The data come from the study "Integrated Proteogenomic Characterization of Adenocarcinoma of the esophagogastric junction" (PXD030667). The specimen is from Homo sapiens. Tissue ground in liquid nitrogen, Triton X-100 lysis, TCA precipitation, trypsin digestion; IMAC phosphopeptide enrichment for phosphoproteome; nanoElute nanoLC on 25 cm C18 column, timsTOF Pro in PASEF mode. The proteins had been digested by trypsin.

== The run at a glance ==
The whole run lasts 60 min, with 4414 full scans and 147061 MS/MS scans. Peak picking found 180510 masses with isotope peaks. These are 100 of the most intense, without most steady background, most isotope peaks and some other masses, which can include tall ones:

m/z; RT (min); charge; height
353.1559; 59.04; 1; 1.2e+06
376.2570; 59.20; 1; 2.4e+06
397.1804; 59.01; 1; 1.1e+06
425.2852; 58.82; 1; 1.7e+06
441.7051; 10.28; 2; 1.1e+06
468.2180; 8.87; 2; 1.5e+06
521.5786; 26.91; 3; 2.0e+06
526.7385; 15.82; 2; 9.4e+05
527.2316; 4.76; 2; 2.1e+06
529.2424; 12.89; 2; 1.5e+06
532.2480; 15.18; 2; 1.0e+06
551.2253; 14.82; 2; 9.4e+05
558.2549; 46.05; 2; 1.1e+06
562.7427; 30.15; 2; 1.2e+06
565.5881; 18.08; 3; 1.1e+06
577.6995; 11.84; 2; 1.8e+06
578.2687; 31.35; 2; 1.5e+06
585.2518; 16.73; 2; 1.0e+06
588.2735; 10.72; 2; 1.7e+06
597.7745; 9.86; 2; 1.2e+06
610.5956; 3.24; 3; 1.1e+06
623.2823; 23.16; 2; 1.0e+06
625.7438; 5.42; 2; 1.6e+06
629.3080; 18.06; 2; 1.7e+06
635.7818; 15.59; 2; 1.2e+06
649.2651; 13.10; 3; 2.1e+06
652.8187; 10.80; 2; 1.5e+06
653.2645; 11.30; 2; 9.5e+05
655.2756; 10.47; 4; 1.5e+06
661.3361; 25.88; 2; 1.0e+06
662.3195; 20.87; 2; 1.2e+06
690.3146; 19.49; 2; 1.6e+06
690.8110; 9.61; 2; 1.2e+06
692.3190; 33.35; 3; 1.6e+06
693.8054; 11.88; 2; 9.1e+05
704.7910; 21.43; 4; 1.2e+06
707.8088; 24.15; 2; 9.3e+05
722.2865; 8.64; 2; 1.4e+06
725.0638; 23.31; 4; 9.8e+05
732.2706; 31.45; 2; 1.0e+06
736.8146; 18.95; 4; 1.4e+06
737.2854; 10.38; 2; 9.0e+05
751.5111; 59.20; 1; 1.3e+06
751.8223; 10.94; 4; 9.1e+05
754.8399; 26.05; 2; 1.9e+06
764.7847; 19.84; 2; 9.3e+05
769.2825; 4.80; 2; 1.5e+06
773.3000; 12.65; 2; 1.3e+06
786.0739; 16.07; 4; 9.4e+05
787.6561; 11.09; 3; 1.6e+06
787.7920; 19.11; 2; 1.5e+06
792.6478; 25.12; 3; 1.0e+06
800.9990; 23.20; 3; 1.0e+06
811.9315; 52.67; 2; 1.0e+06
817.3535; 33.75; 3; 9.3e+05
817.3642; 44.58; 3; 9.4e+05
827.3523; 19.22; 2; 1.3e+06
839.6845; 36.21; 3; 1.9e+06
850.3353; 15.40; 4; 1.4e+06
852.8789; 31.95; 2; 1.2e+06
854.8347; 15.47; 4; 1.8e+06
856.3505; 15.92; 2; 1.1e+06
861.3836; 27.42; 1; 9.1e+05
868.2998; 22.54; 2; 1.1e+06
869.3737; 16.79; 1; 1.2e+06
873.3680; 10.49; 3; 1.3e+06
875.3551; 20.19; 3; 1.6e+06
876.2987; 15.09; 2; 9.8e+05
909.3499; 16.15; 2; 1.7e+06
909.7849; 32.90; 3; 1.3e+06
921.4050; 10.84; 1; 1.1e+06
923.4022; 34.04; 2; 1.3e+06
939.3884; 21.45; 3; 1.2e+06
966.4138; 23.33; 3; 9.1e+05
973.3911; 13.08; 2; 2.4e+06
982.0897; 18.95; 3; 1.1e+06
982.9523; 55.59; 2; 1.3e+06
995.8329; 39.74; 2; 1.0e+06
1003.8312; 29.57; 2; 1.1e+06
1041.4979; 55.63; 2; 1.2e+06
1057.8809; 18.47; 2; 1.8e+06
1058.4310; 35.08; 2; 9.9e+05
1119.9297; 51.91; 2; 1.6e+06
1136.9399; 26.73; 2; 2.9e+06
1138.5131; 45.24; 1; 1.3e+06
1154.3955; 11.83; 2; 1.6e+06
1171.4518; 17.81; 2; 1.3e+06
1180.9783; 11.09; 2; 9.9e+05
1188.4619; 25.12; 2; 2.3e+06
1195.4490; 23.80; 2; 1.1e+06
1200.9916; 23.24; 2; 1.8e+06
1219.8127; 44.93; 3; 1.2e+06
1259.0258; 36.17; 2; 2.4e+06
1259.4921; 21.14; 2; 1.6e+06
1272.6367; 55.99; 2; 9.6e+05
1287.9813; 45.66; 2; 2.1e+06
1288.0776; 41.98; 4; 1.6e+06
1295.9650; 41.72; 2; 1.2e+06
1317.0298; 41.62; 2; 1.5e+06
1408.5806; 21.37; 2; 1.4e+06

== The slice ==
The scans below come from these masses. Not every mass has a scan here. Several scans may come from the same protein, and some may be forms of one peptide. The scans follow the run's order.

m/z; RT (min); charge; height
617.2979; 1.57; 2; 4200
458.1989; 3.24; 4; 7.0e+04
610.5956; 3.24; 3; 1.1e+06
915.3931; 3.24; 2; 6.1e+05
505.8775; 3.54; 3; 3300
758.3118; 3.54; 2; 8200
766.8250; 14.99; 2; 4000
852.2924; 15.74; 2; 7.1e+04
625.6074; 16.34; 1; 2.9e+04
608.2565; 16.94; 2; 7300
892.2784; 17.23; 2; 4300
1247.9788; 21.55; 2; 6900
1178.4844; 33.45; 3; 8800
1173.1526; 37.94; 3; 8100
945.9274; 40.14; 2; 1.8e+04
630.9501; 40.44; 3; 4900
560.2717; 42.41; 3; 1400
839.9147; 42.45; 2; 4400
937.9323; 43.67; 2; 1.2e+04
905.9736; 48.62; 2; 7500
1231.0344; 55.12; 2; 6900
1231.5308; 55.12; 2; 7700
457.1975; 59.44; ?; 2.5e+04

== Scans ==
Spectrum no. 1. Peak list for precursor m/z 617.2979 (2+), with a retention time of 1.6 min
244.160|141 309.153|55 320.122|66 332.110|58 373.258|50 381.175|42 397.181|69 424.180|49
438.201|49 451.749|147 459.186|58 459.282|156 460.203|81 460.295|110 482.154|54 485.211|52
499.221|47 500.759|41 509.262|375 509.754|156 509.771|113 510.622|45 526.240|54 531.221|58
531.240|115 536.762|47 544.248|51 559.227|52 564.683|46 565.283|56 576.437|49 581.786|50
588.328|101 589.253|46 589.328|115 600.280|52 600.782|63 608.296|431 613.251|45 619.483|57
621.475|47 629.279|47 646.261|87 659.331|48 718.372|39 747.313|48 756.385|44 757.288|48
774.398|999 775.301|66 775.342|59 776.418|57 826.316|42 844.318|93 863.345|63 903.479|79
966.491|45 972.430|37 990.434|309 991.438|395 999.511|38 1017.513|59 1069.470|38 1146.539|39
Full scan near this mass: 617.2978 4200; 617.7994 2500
Possible sequences:
  SEDKGEESKPK (prob. 0.99)
Source protein: Chromobox protein homolog 1 (CBX1, P83916)
Labelled peaks: 588.328 is y5, 774.398 is y7, 451.749 is y8²⁺, 1017.513 is y9, 509.262 is y9²⁺, 332.110 is b3, 460.203 is b4, 646.261 is b6, 775.301 is b7, 990.434 is b9, 544.248 is b10²⁺, 756.385 is y7-H2O, 999.511 is y9-H2O, 499.221 is b5-H2O, 757.288 is b7-H2O, 844.318 is b8-H2O, 972.430 is b9-H2O, 1069.470 is b10-H2O, 747.313 is a7, 608.296 is p-H2O²⁺

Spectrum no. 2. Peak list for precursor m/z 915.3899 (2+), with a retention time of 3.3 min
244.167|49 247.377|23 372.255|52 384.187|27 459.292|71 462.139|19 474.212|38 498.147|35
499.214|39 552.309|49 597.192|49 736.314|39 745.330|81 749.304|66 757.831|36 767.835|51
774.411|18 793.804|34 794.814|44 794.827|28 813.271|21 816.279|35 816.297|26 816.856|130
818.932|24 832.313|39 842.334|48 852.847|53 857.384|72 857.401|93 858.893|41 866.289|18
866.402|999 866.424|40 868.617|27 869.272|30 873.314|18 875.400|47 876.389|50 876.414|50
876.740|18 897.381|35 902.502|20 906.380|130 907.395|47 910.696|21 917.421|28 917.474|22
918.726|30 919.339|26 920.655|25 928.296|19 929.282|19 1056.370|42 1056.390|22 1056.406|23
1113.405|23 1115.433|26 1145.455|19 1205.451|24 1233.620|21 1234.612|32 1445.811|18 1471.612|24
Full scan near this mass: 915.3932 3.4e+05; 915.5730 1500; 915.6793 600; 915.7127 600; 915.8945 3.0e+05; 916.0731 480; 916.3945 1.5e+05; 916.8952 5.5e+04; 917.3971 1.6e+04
Against scan 1, the neutral mass is about 596.18 Da heavier. Shared peaks include that scan's y7. Moved by the same mass, divided by the ion's charge: scan 1's b3 to 928.296 (b8 here), b4 to 1056.390 (b9 here), b10²⁺ to 842.334 (b15²⁺ here).
Possible sequences:
  KADS(ph)DSEDKGEESKPK (prob. 0.95)
Source protein: Chromobox protein homolog 1 (CBX1, P83916)
Labelled peaks: 244.167 is y2, 372.255 is y3, 459.292 is y4, 774.411 is y7, 902.502 is y8, 1233.620 is y11, 597.192 is b5, 813.271 is b7, 928.296 is b8, 1056.390 is b9, 1113.405 is b10, 793.804 is b14²⁺, 842.334 is b15²⁺, 749.304 is y13-H2O²⁺, 384.187 is b4-H3PO4, 499.214 is b5-H3PO4, 866.402 is p-H3PO4²⁺, 906.380 is p-H2O²⁺

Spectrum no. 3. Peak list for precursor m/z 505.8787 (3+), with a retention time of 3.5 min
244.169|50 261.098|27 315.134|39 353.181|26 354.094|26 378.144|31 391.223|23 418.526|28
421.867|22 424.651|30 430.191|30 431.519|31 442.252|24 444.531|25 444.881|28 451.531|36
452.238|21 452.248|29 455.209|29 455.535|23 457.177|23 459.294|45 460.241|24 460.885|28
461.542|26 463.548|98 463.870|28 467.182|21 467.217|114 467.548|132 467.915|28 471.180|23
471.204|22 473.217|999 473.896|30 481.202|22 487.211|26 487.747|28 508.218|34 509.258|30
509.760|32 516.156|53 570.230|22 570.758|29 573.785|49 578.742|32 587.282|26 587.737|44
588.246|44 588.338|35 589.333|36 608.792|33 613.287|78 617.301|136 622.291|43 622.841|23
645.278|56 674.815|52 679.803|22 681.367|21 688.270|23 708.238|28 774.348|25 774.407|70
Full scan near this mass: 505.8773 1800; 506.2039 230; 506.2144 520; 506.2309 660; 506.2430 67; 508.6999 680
Compared with scan 2, this peptide measures about 314.15 Da lighter. Shared peaks include that scan's y2, y4 and y7. Shifted by that mass: scan 2's y8 to 588.338 (y5 here).
Possible sequences:
  S(ph)DSEDKGEESKPK (prob. 0.99)
Source protein: Chromobox protein homolog 1 (CBX1, P83916)
Labelled peaks: 244.169 is y2, 459.294 is y4, 588.338 is y5, 774.407 is y7, 509.258 is y9²⁺, 573.785 is y10²⁺, 617.301 is y11²⁺, 674.815 is y12²⁺, 608.792 is y11-NH3²⁺, 516.156 is b5-H3PO4, 587.737 is b11-H3PO4²⁺, 473.217 is p-H3PO4³⁺, 430.191 is int(EDKG), 509.760 is y9²⁺ M+1

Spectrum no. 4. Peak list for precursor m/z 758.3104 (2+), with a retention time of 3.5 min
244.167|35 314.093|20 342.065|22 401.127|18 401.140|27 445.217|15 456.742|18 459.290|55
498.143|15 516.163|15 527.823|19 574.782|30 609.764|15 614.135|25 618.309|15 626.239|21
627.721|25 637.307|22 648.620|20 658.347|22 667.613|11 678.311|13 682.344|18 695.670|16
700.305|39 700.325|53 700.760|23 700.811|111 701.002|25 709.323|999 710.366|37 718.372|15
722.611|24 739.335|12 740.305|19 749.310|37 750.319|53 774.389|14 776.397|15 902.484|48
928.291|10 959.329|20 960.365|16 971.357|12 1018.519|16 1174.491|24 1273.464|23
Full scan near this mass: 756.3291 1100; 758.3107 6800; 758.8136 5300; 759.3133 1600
Same neutral mass as scan 3, at another charge and at about the same time. The peaks in common include scan 3's y2, y4 and y7.
Possible sequences:
  S(ph)DSEDKGEESKPK (prob. 0.80)
  SDS(ph)EDKGEESKPK (prob. 0.20)
Source protein: Chromobox protein homolog 1 (CBX1, P83916)
Labelled peaks, taking the likeliest candidate: 244.167 is y2, 459.290 is y4, 774.389 is y7, 902.484 is y8, 614.135 is b5, 928.291 is b8, 401.127 is b4-H3PO4, 516.163 is b5-H3PO4, 1174.491 is b11-H3PO4, 627.721 is b11-H2O²⁺, 342.065 is a3, 709.323 is p-H3PO4²⁺, 749.310 is p-H2O²⁺

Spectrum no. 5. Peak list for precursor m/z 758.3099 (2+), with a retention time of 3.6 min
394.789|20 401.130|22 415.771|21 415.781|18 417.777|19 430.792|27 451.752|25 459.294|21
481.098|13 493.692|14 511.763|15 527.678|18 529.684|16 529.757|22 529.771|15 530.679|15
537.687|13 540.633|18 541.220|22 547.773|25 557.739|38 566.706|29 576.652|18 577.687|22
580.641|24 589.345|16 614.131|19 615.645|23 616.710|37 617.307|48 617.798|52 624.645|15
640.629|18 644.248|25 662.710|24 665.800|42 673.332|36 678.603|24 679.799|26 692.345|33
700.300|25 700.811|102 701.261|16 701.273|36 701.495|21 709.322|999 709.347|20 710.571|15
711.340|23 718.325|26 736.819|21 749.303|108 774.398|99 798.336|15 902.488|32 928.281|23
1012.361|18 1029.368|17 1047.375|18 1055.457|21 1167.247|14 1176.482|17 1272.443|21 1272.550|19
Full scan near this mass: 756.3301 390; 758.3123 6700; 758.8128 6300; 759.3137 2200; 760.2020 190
Same neutral mass as scan 3, in a different charge state and at about the same time. The peaks in common include that scan's y4, y7 and y11²⁺.
Possible sequences:
  S(ph)DSEDKGEESKPK (prob. 0.90)
  SDS(ph)EDKGEESKPK (prob. 0.05)
Source protein: Chromobox protein homolog 1 (CBX1, P83916)
Labelled peaks, taking the likeliest candidate: 459.294 is y4, 774.398 is y7, 902.488 is y8, 451.752 is y8²⁺, 617.307 is y11²⁺, 614.131 is b5, 928.281 is b8, 1272.443 is b11, 665.800 is y12-H2O²⁺, 401.130 is b4-H3PO4, 481.098 is b4-H2O, 644.248 is b6-H3PO4, 701.273 is b7-H3PO4, 709.322 is p-H3PO4²⁺, 749.303 is p-H2O²⁺

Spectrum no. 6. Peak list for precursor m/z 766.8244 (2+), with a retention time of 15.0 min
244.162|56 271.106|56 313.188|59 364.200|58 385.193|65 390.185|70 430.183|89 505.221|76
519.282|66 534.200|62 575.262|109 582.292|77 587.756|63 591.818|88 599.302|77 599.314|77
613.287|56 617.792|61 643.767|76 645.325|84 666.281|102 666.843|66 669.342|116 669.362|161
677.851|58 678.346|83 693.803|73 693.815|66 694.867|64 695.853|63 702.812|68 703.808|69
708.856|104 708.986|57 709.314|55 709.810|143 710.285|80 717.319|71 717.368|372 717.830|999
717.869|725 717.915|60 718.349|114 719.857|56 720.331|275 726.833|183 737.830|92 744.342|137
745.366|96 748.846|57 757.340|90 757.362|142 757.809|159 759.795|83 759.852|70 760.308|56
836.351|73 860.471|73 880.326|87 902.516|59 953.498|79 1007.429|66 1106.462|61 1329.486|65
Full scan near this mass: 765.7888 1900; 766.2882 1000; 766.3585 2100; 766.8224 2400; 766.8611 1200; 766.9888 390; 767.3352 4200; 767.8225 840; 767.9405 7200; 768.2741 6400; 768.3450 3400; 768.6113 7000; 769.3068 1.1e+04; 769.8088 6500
Possible sequences:
  S(ph)NSISKS(ph)PGPSSPK (prob. 0.35)
  SNS(ph)ISKS(ph)PGPSSPK (prob. 0.35)
  SNSIS(ph)KS(ph)PGPSSPK (prob. 0.15)
Source protein: LIM domain kinase 2 (LIMK2, P53671)
Labelled peaks, taking the likeliest candidate: 244.162 is y2, 669.362 is y7, 836.351 is y8, 313.188 is y3-H2O, 953.498 is y10-H3PO4, 617.792 is y12-NH3²⁺, 271.106 is b3-H3PO4, 599.314 is b6-H3PO4, 717.830 is p-H3PO4²⁺, 757.809 is p-H2O²⁺

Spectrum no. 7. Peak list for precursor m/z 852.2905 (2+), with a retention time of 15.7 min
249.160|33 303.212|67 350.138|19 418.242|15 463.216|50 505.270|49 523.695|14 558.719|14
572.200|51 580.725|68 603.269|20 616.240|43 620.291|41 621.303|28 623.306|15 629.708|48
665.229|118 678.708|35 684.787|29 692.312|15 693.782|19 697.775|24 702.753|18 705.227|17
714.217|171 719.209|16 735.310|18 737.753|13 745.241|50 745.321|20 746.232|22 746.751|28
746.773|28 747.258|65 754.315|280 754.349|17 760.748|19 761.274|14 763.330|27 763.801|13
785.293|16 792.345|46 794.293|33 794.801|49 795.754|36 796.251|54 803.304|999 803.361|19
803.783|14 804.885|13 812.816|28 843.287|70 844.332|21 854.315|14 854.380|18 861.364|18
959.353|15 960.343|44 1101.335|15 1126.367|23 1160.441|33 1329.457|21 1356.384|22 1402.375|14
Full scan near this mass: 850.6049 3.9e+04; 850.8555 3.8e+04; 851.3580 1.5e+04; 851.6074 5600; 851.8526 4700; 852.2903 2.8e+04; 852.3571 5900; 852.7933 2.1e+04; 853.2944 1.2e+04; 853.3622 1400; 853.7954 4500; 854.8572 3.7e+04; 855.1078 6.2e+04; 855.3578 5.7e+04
Possible sequences:
  LYADS(ph)DS(ph)GDDSDKR (prob. 0.99)
Source protein: Kinesin-like protein KIF1C (KIF1C, O43896)
Labelled peaks: 303.212 is y2, 418.242 is y3, 505.270 is y4, 620.291 is y5, 735.310 is y6, 792.345 is y7, 959.353 is y8, 1356.384 is y11, 678.708 is y11²⁺, 714.217 is y12²⁺, 795.754 is y13²⁺, 463.216 is b4, 745.241 is b6, 603.269 is y5-NH3, 861.364 is y8-H3PO4, 572.200 is y10-H3PO4²⁺, 629.708 is y11-H3PO4²⁺, 1329.457 is y12-H3PO4, 665.229 is y12-H3PO4²⁺, 705.227 is y12-H2O²⁺, 746.773 is y13-H3PO4²⁺, 1101.335 is b10-H3PO4, 249.160 is a2, 803.304 is p-H3PO4²⁺, 843.287 is p-H2O²⁺, 796.251 is y13²⁺ M+1

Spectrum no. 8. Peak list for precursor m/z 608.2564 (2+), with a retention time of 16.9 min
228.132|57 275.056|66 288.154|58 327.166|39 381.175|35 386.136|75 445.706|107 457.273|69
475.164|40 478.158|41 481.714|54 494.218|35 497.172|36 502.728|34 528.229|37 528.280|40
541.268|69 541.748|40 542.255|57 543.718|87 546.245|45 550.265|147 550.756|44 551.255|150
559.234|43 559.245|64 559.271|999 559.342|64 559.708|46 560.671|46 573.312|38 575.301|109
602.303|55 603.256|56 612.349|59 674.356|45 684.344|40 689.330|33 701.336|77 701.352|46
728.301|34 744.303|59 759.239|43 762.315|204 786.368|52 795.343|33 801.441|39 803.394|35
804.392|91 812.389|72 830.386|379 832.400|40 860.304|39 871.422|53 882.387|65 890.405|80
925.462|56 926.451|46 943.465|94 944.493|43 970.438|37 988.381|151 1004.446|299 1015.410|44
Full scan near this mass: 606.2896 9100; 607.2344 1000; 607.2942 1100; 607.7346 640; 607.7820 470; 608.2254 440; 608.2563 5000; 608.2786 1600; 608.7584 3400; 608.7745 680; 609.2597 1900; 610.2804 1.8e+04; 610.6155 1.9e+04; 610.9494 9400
Possible sequences:
  LNKTDEEISS(ph) (prob. 0.75)
  LNKTDEEIS(ph)S (prob. 0.20)
Source protein: Syntaxin-binding protein 1 (STXBP1, P61764)
Labelled peaks, taking the likeliest candidate: 386.136 is y3, 759.239 is y6, 988.381 is y8, 228.132 is b2, 457.273 is b4, 701.352 is b6, 830.386 is b7, 943.465 is b8, 288.154 is y3-H3PO4, 546.245 is y5-H3PO4, 762.315 is y7-H3PO4, 890.405 is y8-H3PO4, 445.706 is y8-H3PO4²⁺, 1004.446 is y9-H3PO4, 502.728 is y9-H3PO4²⁺, 925.462 is b8-H2O, 926.451 is b8-NH3, 559.271 is p-H3PO4²⁺, 475.164 is int(TDEE)

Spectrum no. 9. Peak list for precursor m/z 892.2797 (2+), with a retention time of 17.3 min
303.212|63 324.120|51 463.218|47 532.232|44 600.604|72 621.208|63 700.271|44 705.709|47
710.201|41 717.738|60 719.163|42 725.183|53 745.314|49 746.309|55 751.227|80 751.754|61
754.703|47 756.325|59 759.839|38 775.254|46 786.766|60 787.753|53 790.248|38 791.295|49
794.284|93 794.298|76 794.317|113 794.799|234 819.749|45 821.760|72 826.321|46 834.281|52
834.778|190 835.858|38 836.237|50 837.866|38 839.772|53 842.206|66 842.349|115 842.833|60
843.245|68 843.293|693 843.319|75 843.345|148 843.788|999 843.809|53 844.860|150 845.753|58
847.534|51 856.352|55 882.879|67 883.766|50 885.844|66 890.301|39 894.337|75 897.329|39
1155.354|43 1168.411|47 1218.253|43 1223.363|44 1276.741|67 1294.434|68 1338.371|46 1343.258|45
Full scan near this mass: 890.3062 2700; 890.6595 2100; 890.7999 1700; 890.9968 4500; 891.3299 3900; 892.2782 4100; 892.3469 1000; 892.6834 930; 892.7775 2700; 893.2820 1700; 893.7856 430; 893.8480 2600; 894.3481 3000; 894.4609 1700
Possible sequences:
  LYADS(ph)DS(ph)GDDS(ph)DKR (prob. 0.50)
Source protein: Kinesin-like protein KIF1C (KIF1C, O43896), if the peptide is right
Labelled peaks: 303.212 is y2, 700.271 is y5, 463.218 is b4, 1223.363 is y10-H3PO4, 1338.371 is y11-H3PO4, 532.232 is b5-H3PO4, 843.293 is p-H3PO4²⁺, 883.766 is p-NH3²⁺, 843.788 is p-H3PO4²⁺ M+1

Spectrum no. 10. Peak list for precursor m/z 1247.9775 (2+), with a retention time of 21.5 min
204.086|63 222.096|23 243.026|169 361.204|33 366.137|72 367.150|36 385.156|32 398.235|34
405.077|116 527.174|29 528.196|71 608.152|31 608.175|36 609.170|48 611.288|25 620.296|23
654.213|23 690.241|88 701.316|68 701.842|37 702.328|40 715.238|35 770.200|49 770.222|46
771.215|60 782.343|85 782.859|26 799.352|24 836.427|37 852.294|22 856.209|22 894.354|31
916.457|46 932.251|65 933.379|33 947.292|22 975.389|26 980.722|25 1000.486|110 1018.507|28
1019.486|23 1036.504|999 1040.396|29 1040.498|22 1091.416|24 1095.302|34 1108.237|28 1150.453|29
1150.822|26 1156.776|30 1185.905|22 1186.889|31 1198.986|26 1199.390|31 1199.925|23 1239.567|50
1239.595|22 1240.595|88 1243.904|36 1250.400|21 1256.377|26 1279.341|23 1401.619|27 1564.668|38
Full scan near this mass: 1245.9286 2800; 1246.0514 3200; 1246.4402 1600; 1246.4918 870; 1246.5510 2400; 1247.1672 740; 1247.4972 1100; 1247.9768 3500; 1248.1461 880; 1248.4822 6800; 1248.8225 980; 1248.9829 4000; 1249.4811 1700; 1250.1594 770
Possible sequences: no peptide assigned

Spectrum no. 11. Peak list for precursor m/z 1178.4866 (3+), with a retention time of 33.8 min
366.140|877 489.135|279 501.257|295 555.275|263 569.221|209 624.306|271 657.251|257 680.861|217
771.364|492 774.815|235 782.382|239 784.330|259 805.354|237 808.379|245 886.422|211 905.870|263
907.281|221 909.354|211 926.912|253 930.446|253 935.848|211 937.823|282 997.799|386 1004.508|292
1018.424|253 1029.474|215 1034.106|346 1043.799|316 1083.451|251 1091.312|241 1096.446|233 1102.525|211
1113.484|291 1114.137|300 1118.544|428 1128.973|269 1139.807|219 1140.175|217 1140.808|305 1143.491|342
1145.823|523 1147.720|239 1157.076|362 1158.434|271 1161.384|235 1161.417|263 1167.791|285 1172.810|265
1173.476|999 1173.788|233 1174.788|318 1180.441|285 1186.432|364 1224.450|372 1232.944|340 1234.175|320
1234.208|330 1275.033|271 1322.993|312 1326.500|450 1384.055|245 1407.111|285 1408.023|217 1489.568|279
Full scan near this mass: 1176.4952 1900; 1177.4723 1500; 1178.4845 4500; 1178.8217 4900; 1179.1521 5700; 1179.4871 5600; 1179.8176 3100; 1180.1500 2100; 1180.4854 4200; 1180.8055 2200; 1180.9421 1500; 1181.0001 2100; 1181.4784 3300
Possible sequences:
  KPDS(ph)ENVLGEDESSDDQDM(ox)EVNESAQNNLTK (prob. 0.30)
  KPDSENVLGEDESS(ph)DDQDM(ox)EVNESAQNNLTK (prob. 0.15)
  KPDSENVLGEDES(ph)SDDQDM(ox)EVNESAQNNLTK (prob. 0.10)
Source protein: UNC93-like protein MFSD11 (MFSD11, O43934), if the peptide is right
Labelled peaks, taking the likeliest candidate: 1004.508 is y9, 1118.544 is y10, 1018.424 is y18-H2O²⁺, 1145.823 is p-H3PO4³⁺, 1172.810 is p-NH3³⁺

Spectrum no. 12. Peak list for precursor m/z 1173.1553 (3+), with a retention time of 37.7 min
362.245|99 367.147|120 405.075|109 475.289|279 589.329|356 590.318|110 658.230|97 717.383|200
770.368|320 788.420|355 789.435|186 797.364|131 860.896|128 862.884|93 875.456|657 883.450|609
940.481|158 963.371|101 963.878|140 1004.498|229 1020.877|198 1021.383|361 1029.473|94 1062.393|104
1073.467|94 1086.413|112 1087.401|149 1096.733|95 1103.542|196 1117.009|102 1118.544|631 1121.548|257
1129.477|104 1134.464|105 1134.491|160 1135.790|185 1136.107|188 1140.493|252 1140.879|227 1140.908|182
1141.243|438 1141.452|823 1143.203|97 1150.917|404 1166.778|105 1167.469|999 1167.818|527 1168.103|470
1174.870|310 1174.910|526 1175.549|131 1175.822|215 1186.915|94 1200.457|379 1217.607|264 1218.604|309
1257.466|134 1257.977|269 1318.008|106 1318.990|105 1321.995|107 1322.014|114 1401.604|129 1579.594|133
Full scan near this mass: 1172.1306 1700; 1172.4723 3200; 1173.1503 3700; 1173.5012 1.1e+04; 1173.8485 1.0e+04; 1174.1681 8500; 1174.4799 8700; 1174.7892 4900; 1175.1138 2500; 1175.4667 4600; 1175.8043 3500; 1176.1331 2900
Possible sequences:
  KPDSENVLGEDES(ph)SDDQDMEVNESAQNNLTK (prob. 0.55)
  KPDSENVLGEDESS(ph)DDQDMEVNESAQNNLTK (prob. 0.45)
Source protein: UNC93-like protein MFSD11 (MFSD11, O43934)
Labelled peaks, taking the likeliest candidate: 475.289 is y4, 589.329 is y5, 717.383 is y6, 788.420 is y7, 875.456 is y8, 1004.498 is y9, 1118.544 is y10, 1217.607 is y11, 860.896 is y15²⁺, 1167.469 is y20²⁺, 1318.008 is y23²⁺, 770.368 is b7, 883.450 is b8, 940.481 is b9, 963.371 is b17²⁺, 1020.877 is b18²⁺, 1086.413 is b19²⁺, 1150.917 is b20²⁺, 1200.457 is b21²⁺, 1257.466 is b22²⁺, 1321.995 is b23²⁺, 1140.493 is p-H3PO4³⁺, 963.878 is b17²⁺ M+1, 1021.383 is b18²⁺ M+1, 1218.604 is y11 M+1, 1257.977 is b22²⁺ M+1

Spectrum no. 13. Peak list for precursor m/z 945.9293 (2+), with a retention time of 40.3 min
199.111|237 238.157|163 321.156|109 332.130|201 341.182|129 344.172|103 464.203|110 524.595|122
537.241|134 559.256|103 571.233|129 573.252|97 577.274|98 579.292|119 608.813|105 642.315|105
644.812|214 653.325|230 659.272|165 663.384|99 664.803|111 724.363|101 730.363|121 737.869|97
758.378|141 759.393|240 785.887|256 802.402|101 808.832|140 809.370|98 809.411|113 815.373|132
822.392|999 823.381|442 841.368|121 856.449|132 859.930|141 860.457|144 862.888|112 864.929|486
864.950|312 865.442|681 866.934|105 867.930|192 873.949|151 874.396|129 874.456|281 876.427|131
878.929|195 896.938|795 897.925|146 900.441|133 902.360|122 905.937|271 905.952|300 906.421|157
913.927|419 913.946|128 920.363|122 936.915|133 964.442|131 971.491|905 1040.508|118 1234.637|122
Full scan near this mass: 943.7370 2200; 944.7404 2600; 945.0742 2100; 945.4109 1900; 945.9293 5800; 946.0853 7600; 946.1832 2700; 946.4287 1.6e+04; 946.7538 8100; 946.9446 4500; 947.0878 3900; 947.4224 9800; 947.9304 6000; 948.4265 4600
Possible sequences:
  M(ox)PSARPPS(ph)PPLSSWER (prob. 0.90)
Source protein: Kinesin-like protein KIF1C (KIF1C, O43896)
Labelled peaks: 577.274 is y4, 874.456 is y7, 971.491 is y8, 332.130 is b3, 559.256 is b5, 920.363 is b8, 759.393 is y6-H2O, 1040.508 is y9-H3PO4, 1234.637 is y11-H3PO4, 815.373 is y14-NH3²⁺, 822.392 is b8-H3PO4, 902.360 is b8-H2O, 608.813 is b12-H3PO4²⁺, 896.938 is p-H3PO4²⁺, 913.927 is p-CH4SO²⁺, 936.915 is p-H2O²⁺

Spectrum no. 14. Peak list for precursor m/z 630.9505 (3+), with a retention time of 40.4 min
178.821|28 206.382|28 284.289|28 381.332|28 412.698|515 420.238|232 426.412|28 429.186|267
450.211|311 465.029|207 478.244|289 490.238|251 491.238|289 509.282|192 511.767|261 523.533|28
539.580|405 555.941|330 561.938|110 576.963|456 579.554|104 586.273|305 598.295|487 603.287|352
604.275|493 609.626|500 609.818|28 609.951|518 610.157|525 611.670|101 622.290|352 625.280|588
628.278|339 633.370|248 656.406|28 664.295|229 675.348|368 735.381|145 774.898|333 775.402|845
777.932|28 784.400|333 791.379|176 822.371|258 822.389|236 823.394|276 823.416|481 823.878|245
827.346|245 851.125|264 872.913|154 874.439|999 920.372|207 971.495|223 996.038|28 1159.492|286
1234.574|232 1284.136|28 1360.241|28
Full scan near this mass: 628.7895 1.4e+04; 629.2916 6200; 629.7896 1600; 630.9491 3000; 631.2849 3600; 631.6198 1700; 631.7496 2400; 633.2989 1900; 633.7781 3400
The same neutral mass as scan 13, in a different charge state and at about the same time. Recurring here: that scan's b8, y7 and y8.
Possible sequences:
  M(ox)PSARPPS(ph)PPLSSWER (prob. 0.55)
  M(ox)PS(ph)ARPPSPPLSSWER (prob. 0.35)
Source protein: Kinesin-like protein KIF1C (KIF1C, O43896)
Labelled peaks, taking the likeliest candidate: 490.238 is y3, 664.295 is y5, 874.439 is y7, 971.495 is y8, 823.878 is y14²⁺, 920.372 is b8, 774.898 is y14-H3PO4²⁺, 823.416 is y15-H3PO4²⁺, 822.389 is b8-H3PO4, 598.295 is p-H3PO4³⁺, 609.626 is p-CH4SO³⁺, 625.280 is p-NH3³⁺, 509.282 is int(PSARP)

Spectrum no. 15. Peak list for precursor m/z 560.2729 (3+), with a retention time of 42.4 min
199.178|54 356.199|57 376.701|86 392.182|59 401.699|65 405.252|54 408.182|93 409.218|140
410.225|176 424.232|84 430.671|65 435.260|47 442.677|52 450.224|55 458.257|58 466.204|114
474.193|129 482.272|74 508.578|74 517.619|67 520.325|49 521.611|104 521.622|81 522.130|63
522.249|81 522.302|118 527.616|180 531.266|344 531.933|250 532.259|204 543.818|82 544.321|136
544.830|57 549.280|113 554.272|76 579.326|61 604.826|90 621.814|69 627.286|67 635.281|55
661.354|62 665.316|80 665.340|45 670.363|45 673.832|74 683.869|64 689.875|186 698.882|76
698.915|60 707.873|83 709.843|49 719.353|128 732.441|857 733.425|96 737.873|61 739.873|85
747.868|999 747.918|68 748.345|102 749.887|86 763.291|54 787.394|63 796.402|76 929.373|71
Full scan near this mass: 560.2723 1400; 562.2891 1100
Possible sequences:
  SPGPSS(ph)PKEPLLFSR (prob. 0.80)
  SPGPS(ph)SPKEPLLFSR (prob. 0.20)
Source protein: LIM domain kinase 2 (LIMK2, P53671)
Labelled peaks, taking the likeliest candidate: 409.218 is y3, 522.302 is y4, 732.441 is y6, 543.818 is y9²⁺, 719.353 is y12²⁺, 747.868 is y13²⁺, 796.402 is y14²⁺, 531.266 is y14³⁺, 474.193 is b9²⁺, 670.363 is y12-H3PO4²⁺, 698.882 is y13-H3PO4²⁺, 787.394 is y14-H2O²⁺, 408.182 is b5-H2O, 929.373 is b9-H2O, 627.286 is b12-NH3²⁺, 527.616 is p-H3PO4³⁺, 554.272 is p-H2O³⁺

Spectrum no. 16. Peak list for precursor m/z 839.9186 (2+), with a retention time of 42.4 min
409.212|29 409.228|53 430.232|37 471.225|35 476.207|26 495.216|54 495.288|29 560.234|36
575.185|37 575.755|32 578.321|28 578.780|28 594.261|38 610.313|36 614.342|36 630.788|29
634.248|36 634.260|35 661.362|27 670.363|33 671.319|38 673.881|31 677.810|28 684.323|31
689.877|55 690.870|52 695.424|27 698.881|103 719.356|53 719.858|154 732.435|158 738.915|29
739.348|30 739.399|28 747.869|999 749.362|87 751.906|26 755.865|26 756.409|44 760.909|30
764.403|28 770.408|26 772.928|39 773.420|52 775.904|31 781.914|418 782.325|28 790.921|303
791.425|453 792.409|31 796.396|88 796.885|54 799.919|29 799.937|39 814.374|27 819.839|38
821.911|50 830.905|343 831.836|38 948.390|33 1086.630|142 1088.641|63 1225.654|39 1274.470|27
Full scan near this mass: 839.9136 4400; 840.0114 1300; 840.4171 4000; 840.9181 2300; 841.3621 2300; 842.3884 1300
Possible sequences:
  SPGPSS(ph)PKEPLLFSR (prob. 0.95)
Source protein: LIM domain kinase 2 (LIMK2, P53671)
Labelled peaks: 409.212 is y3, 732.435 is y6, 495.288 is y8²⁺, 1086.630 is y9, 719.356 is y12²⁺, 747.869 is y13²⁺, 796.396 is y14²⁺, 578.321 is y10-H3PO4²⁺, 670.363 is y12-H3PO4²⁺, 698.881 is y13-H3PO4²⁺, 739.348 is y13-NH3²⁺, 495.216 is b6-H3PO4, 575.185 is b6-H2O, 790.921 is p-H3PO4²⁺, 830.905 is p-H2O²⁺, 791.425 is p-H3PO4²⁺ M+1

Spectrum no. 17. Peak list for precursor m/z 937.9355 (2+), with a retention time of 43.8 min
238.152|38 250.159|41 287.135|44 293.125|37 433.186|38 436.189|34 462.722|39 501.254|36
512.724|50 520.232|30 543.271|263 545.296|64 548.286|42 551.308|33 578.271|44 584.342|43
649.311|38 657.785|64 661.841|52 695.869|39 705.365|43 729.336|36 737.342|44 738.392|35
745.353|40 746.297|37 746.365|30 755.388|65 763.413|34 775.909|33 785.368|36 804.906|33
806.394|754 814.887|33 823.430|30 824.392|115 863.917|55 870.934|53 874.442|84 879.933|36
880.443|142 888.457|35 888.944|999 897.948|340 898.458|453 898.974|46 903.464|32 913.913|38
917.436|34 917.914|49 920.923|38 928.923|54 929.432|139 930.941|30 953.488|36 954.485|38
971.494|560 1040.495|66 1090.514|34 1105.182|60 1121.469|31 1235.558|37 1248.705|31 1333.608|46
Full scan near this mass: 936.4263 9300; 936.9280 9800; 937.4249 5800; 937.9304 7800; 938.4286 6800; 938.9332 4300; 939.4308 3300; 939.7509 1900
Against scan 13, this peptide measures about 15.99 Da lighter. The peaks in common include scan 13's y7 and y8. Moved by the same mass: that scan's b5 to 543.271.
Possible sequences:
  MPSARPPS(ph)PPLSSWER (prob. 0.90)
Source protein: Kinesin-like protein KIF1C (KIF1C, O43896)
Labelled peaks: 874.442 is y7, 971.494 is y8, 1235.558 is y10, 543.271 is b5, 287.135 is y2-NH3, 953.488 is y8-H2O, 954.485 is y8-NH3, 1040.495 is y9-H3PO4, 1121.469 is y9-NH3, 657.785 is y11-H2O²⁺, 695.869 is y12-H3PO4²⁺, 814.887 is y14-H2O²⁺, 823.430 is y15-H3PO4²⁺, 863.917 is y15-NH3²⁺, 806.394 is b8-H3PO4, 903.464 is b9-H3PO4, 888.944 is p-H3PO4²⁺, 928.923 is p-H2O²⁺, 929.432 is p-NH3²⁺

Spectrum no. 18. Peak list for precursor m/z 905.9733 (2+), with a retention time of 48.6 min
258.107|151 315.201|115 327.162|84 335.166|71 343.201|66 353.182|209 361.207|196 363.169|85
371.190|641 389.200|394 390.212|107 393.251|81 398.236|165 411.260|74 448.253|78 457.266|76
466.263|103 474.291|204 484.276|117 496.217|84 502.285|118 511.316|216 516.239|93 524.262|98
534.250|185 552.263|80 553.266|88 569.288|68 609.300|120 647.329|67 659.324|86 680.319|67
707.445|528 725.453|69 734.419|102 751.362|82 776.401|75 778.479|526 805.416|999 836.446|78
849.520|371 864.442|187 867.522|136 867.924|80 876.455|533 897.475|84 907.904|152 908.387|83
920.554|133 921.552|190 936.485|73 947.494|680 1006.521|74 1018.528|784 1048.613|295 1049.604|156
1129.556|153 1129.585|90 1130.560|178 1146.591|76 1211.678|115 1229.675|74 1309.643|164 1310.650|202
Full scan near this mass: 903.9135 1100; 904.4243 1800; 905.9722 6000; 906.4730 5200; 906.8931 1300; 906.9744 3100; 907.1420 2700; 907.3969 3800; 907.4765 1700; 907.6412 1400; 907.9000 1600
Possible sequences:
  ISSTLYQAAAPVLT(ph)PAK (prob. 0.99)
Source protein: Dolichyl-diphosphooligosaccharide--protein glycosyltransferase subunit KCP2 (KRTCAP2, Q8N6L1)
Labelled peaks: 315.201 is y3, 496.217 is y4, 609.300 is y5, 805.416 is y7, 876.455 is y8, 947.494 is y9, 1018.528 is y10, 1146.591 is y11, 1309.643 is y12, 389.200 is b4, 502.285 is b5, 864.442 is b8, 1006.521 is b10, 398.236 is y4-H3PO4, 511.316 is y5-H3PO4, 707.445 is y7-H3PO4, 778.479 is y8-H3PO4, 849.520 is y9-H3PO4, 920.554 is y10-H3PO4, 1048.613 is y11-H3PO4, 1129.556 is y11-NH3, 1211.678 is y12-H3PO4, 371.190 is b4-H2O, 484.276 is b5-H2O, 647.329 is b6-H2O, 361.207 is a4, 474.291 is a5, 836.446 is a8, 1130.560 is y11-NH3 M+1, 1310.650 is y12 M+1

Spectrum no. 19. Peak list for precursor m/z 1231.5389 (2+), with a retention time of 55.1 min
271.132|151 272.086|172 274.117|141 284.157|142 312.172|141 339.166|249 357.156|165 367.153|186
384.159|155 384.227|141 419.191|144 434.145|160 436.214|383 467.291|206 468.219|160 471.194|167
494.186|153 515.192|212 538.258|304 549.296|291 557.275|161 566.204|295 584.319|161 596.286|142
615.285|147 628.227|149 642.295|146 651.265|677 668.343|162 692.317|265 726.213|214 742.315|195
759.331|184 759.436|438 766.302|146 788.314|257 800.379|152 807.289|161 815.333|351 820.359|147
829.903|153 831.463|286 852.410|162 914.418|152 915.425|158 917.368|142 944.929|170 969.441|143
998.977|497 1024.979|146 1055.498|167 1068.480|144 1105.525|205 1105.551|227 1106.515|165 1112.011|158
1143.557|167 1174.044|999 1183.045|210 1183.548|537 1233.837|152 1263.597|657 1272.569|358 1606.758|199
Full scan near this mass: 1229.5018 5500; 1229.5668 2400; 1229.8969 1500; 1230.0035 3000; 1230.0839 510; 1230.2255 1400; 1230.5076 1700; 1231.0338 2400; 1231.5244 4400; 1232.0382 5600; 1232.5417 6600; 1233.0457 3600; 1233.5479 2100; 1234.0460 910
Possible sequences:
  DSS(ph)LTC(cam)LAGNVSAC(cam)DAPILSSSR at M+1 (prob. 0.55)
  DSSLT(ph)C(cam)LAGNVSAC(cam)DAPILSSSR at M+1 (prob. 0.20)
  DS(ph)SLTC(cam)LAGNVSAC(cam)DAPILSSSR at M+1 (prob. 0.15)
Source protein: Interleukin-7 receptor subunit alpha (IL7R, P16871)
Labelled peaks, taking the likeliest candidate: 436.214 is y4, 549.296 is y5, 759.436 is y7, 1105.525 is y10, 1263.597 is y12, 419.191 is y4-NH3, 272.086 is b3-H3PO4, 726.213 is b6-H2O, 759.331 is b7-H3PO4

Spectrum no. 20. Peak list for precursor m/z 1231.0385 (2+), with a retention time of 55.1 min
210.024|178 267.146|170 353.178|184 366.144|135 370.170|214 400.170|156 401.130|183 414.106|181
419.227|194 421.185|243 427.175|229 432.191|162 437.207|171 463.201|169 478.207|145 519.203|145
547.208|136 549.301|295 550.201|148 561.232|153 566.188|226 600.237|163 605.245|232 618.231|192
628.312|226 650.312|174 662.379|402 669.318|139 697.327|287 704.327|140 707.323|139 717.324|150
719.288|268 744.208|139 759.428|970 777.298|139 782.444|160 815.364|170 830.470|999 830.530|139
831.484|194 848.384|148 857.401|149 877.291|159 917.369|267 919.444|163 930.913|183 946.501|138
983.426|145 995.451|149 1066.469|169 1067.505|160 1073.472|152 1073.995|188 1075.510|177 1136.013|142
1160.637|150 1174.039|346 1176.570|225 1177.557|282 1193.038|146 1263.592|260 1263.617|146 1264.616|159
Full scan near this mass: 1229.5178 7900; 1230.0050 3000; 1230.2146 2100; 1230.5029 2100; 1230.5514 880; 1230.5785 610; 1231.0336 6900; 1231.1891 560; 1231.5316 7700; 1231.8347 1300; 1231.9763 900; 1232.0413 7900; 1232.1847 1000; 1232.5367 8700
Possible sequences:
  DSS(ph)LTC(cam)LAGNVSAC(cam)DAPILSSSR (prob. 0.35)
  DS(ph)SLTC(cam)LAGNVSAC(cam)DAPILSSSR (prob. 0.25)
  DSSLT(ph)C(cam)LAGNVSAC(cam)DAPILSSSR (prob. 0.20)
  DSSLTC(cam)LAGNVS(ph)AC(cam)DAPILSSSR (prob. 0.10)
Source protein: Interleukin-7 receptor subunit alpha (IL7R, P16871)
Labelled peaks, taking the likeliest candidate: 549.301 is y5, 662.379 is y6, 759.428 is y7, 830.470 is y8, 1176.570 is y11, 1263.592 is y12, 566.188 is b5-H2O

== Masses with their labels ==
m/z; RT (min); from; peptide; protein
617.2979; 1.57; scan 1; SEDKGEESKPK; CBX1
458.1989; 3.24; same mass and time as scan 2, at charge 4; KADS(ph)DSEDKGEESKPK; CBX1
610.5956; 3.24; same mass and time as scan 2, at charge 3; KADS(ph)DSEDKGEESKPK; CBX1
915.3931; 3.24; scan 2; KADS(ph)DSEDKGEESKPK; CBX1
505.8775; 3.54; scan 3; S(ph)DSEDKGEESKPK; CBX1
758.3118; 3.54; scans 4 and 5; S(ph)DSEDKGEESKPK (site uncertain); CBX1
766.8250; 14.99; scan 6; S(ph)NSISKS(ph)PGPSSPK (site uncertain); LIMK2
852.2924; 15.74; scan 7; LYADS(ph)DS(ph)GDDSDKR; KIF1C
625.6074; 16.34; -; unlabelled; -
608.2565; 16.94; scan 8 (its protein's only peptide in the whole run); LNKTDEEISS(ph) (site uncertain); STXBP1 (rests on one peptide)
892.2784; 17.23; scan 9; LYADS(ph)DS(ph)GDDS(ph)DKR (only a guess); KIF1C, if the peptide is right
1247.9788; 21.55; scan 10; unlabelled; -
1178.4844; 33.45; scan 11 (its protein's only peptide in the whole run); KPDS(ph)ENVLGEDESSDDQDM(ox)EVNESAQNNLTK (only a guess); MFSD11, if the peptide is right (rests on one peptide)
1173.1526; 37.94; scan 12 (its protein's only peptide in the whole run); KPDSENVLGEDES(ph)SDDQDMEVNESAQNNLTK (site uncertain); MFSD11 (rests on one peptide)
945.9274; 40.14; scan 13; M(ox)PSARPPS(ph)PPLSSWER; KIF1C
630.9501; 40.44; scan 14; M(ox)PSARPPS(ph)PPLSSWER (site uncertain); KIF1C
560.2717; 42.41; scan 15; SPGPSS(ph)PKEPLLFSR (site uncertain); LIMK2
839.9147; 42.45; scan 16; SPGPSS(ph)PKEPLLFSR; LIMK2
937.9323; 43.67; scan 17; MPSARPPS(ph)PPLSSWER; KIF1C
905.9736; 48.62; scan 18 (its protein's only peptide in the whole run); ISSTLYQAAAPVLT(ph)PAK; KRTCAP2 (rests on one peptide)
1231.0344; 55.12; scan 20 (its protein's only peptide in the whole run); DSS(ph)LTC(cam)LAGNVSAC(cam)DAPILSSSR (site uncertain); IL7R (rests on one peptide)
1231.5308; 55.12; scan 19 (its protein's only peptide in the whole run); DSS(ph)LTC(cam)LAGNVSAC(cam)DAPILSSSR at M+1 (site uncertain); IL7R (rests on one peptide)
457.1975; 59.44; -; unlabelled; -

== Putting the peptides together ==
- Scans 1, 2, 3, 4 and 5: 3 peptides of Chromobox protein homolog 1 (CBX1, P83916). These scans cover residues 86-101 of its 185 residues.
- Scans 6, 15 and 16: 2 peptides of LIM domain kinase 2 (LIMK2, P53671). These scans cover residues 287-307 of its 638 residues.
- Scans 7, 13, 14 and 17: 2 peptides of Kinesin-like protein KIF1C (KIF1C, O43896). These scans cover residues 670-683 and 908-923 of its 1103 residues. Scan 9 may belong here too.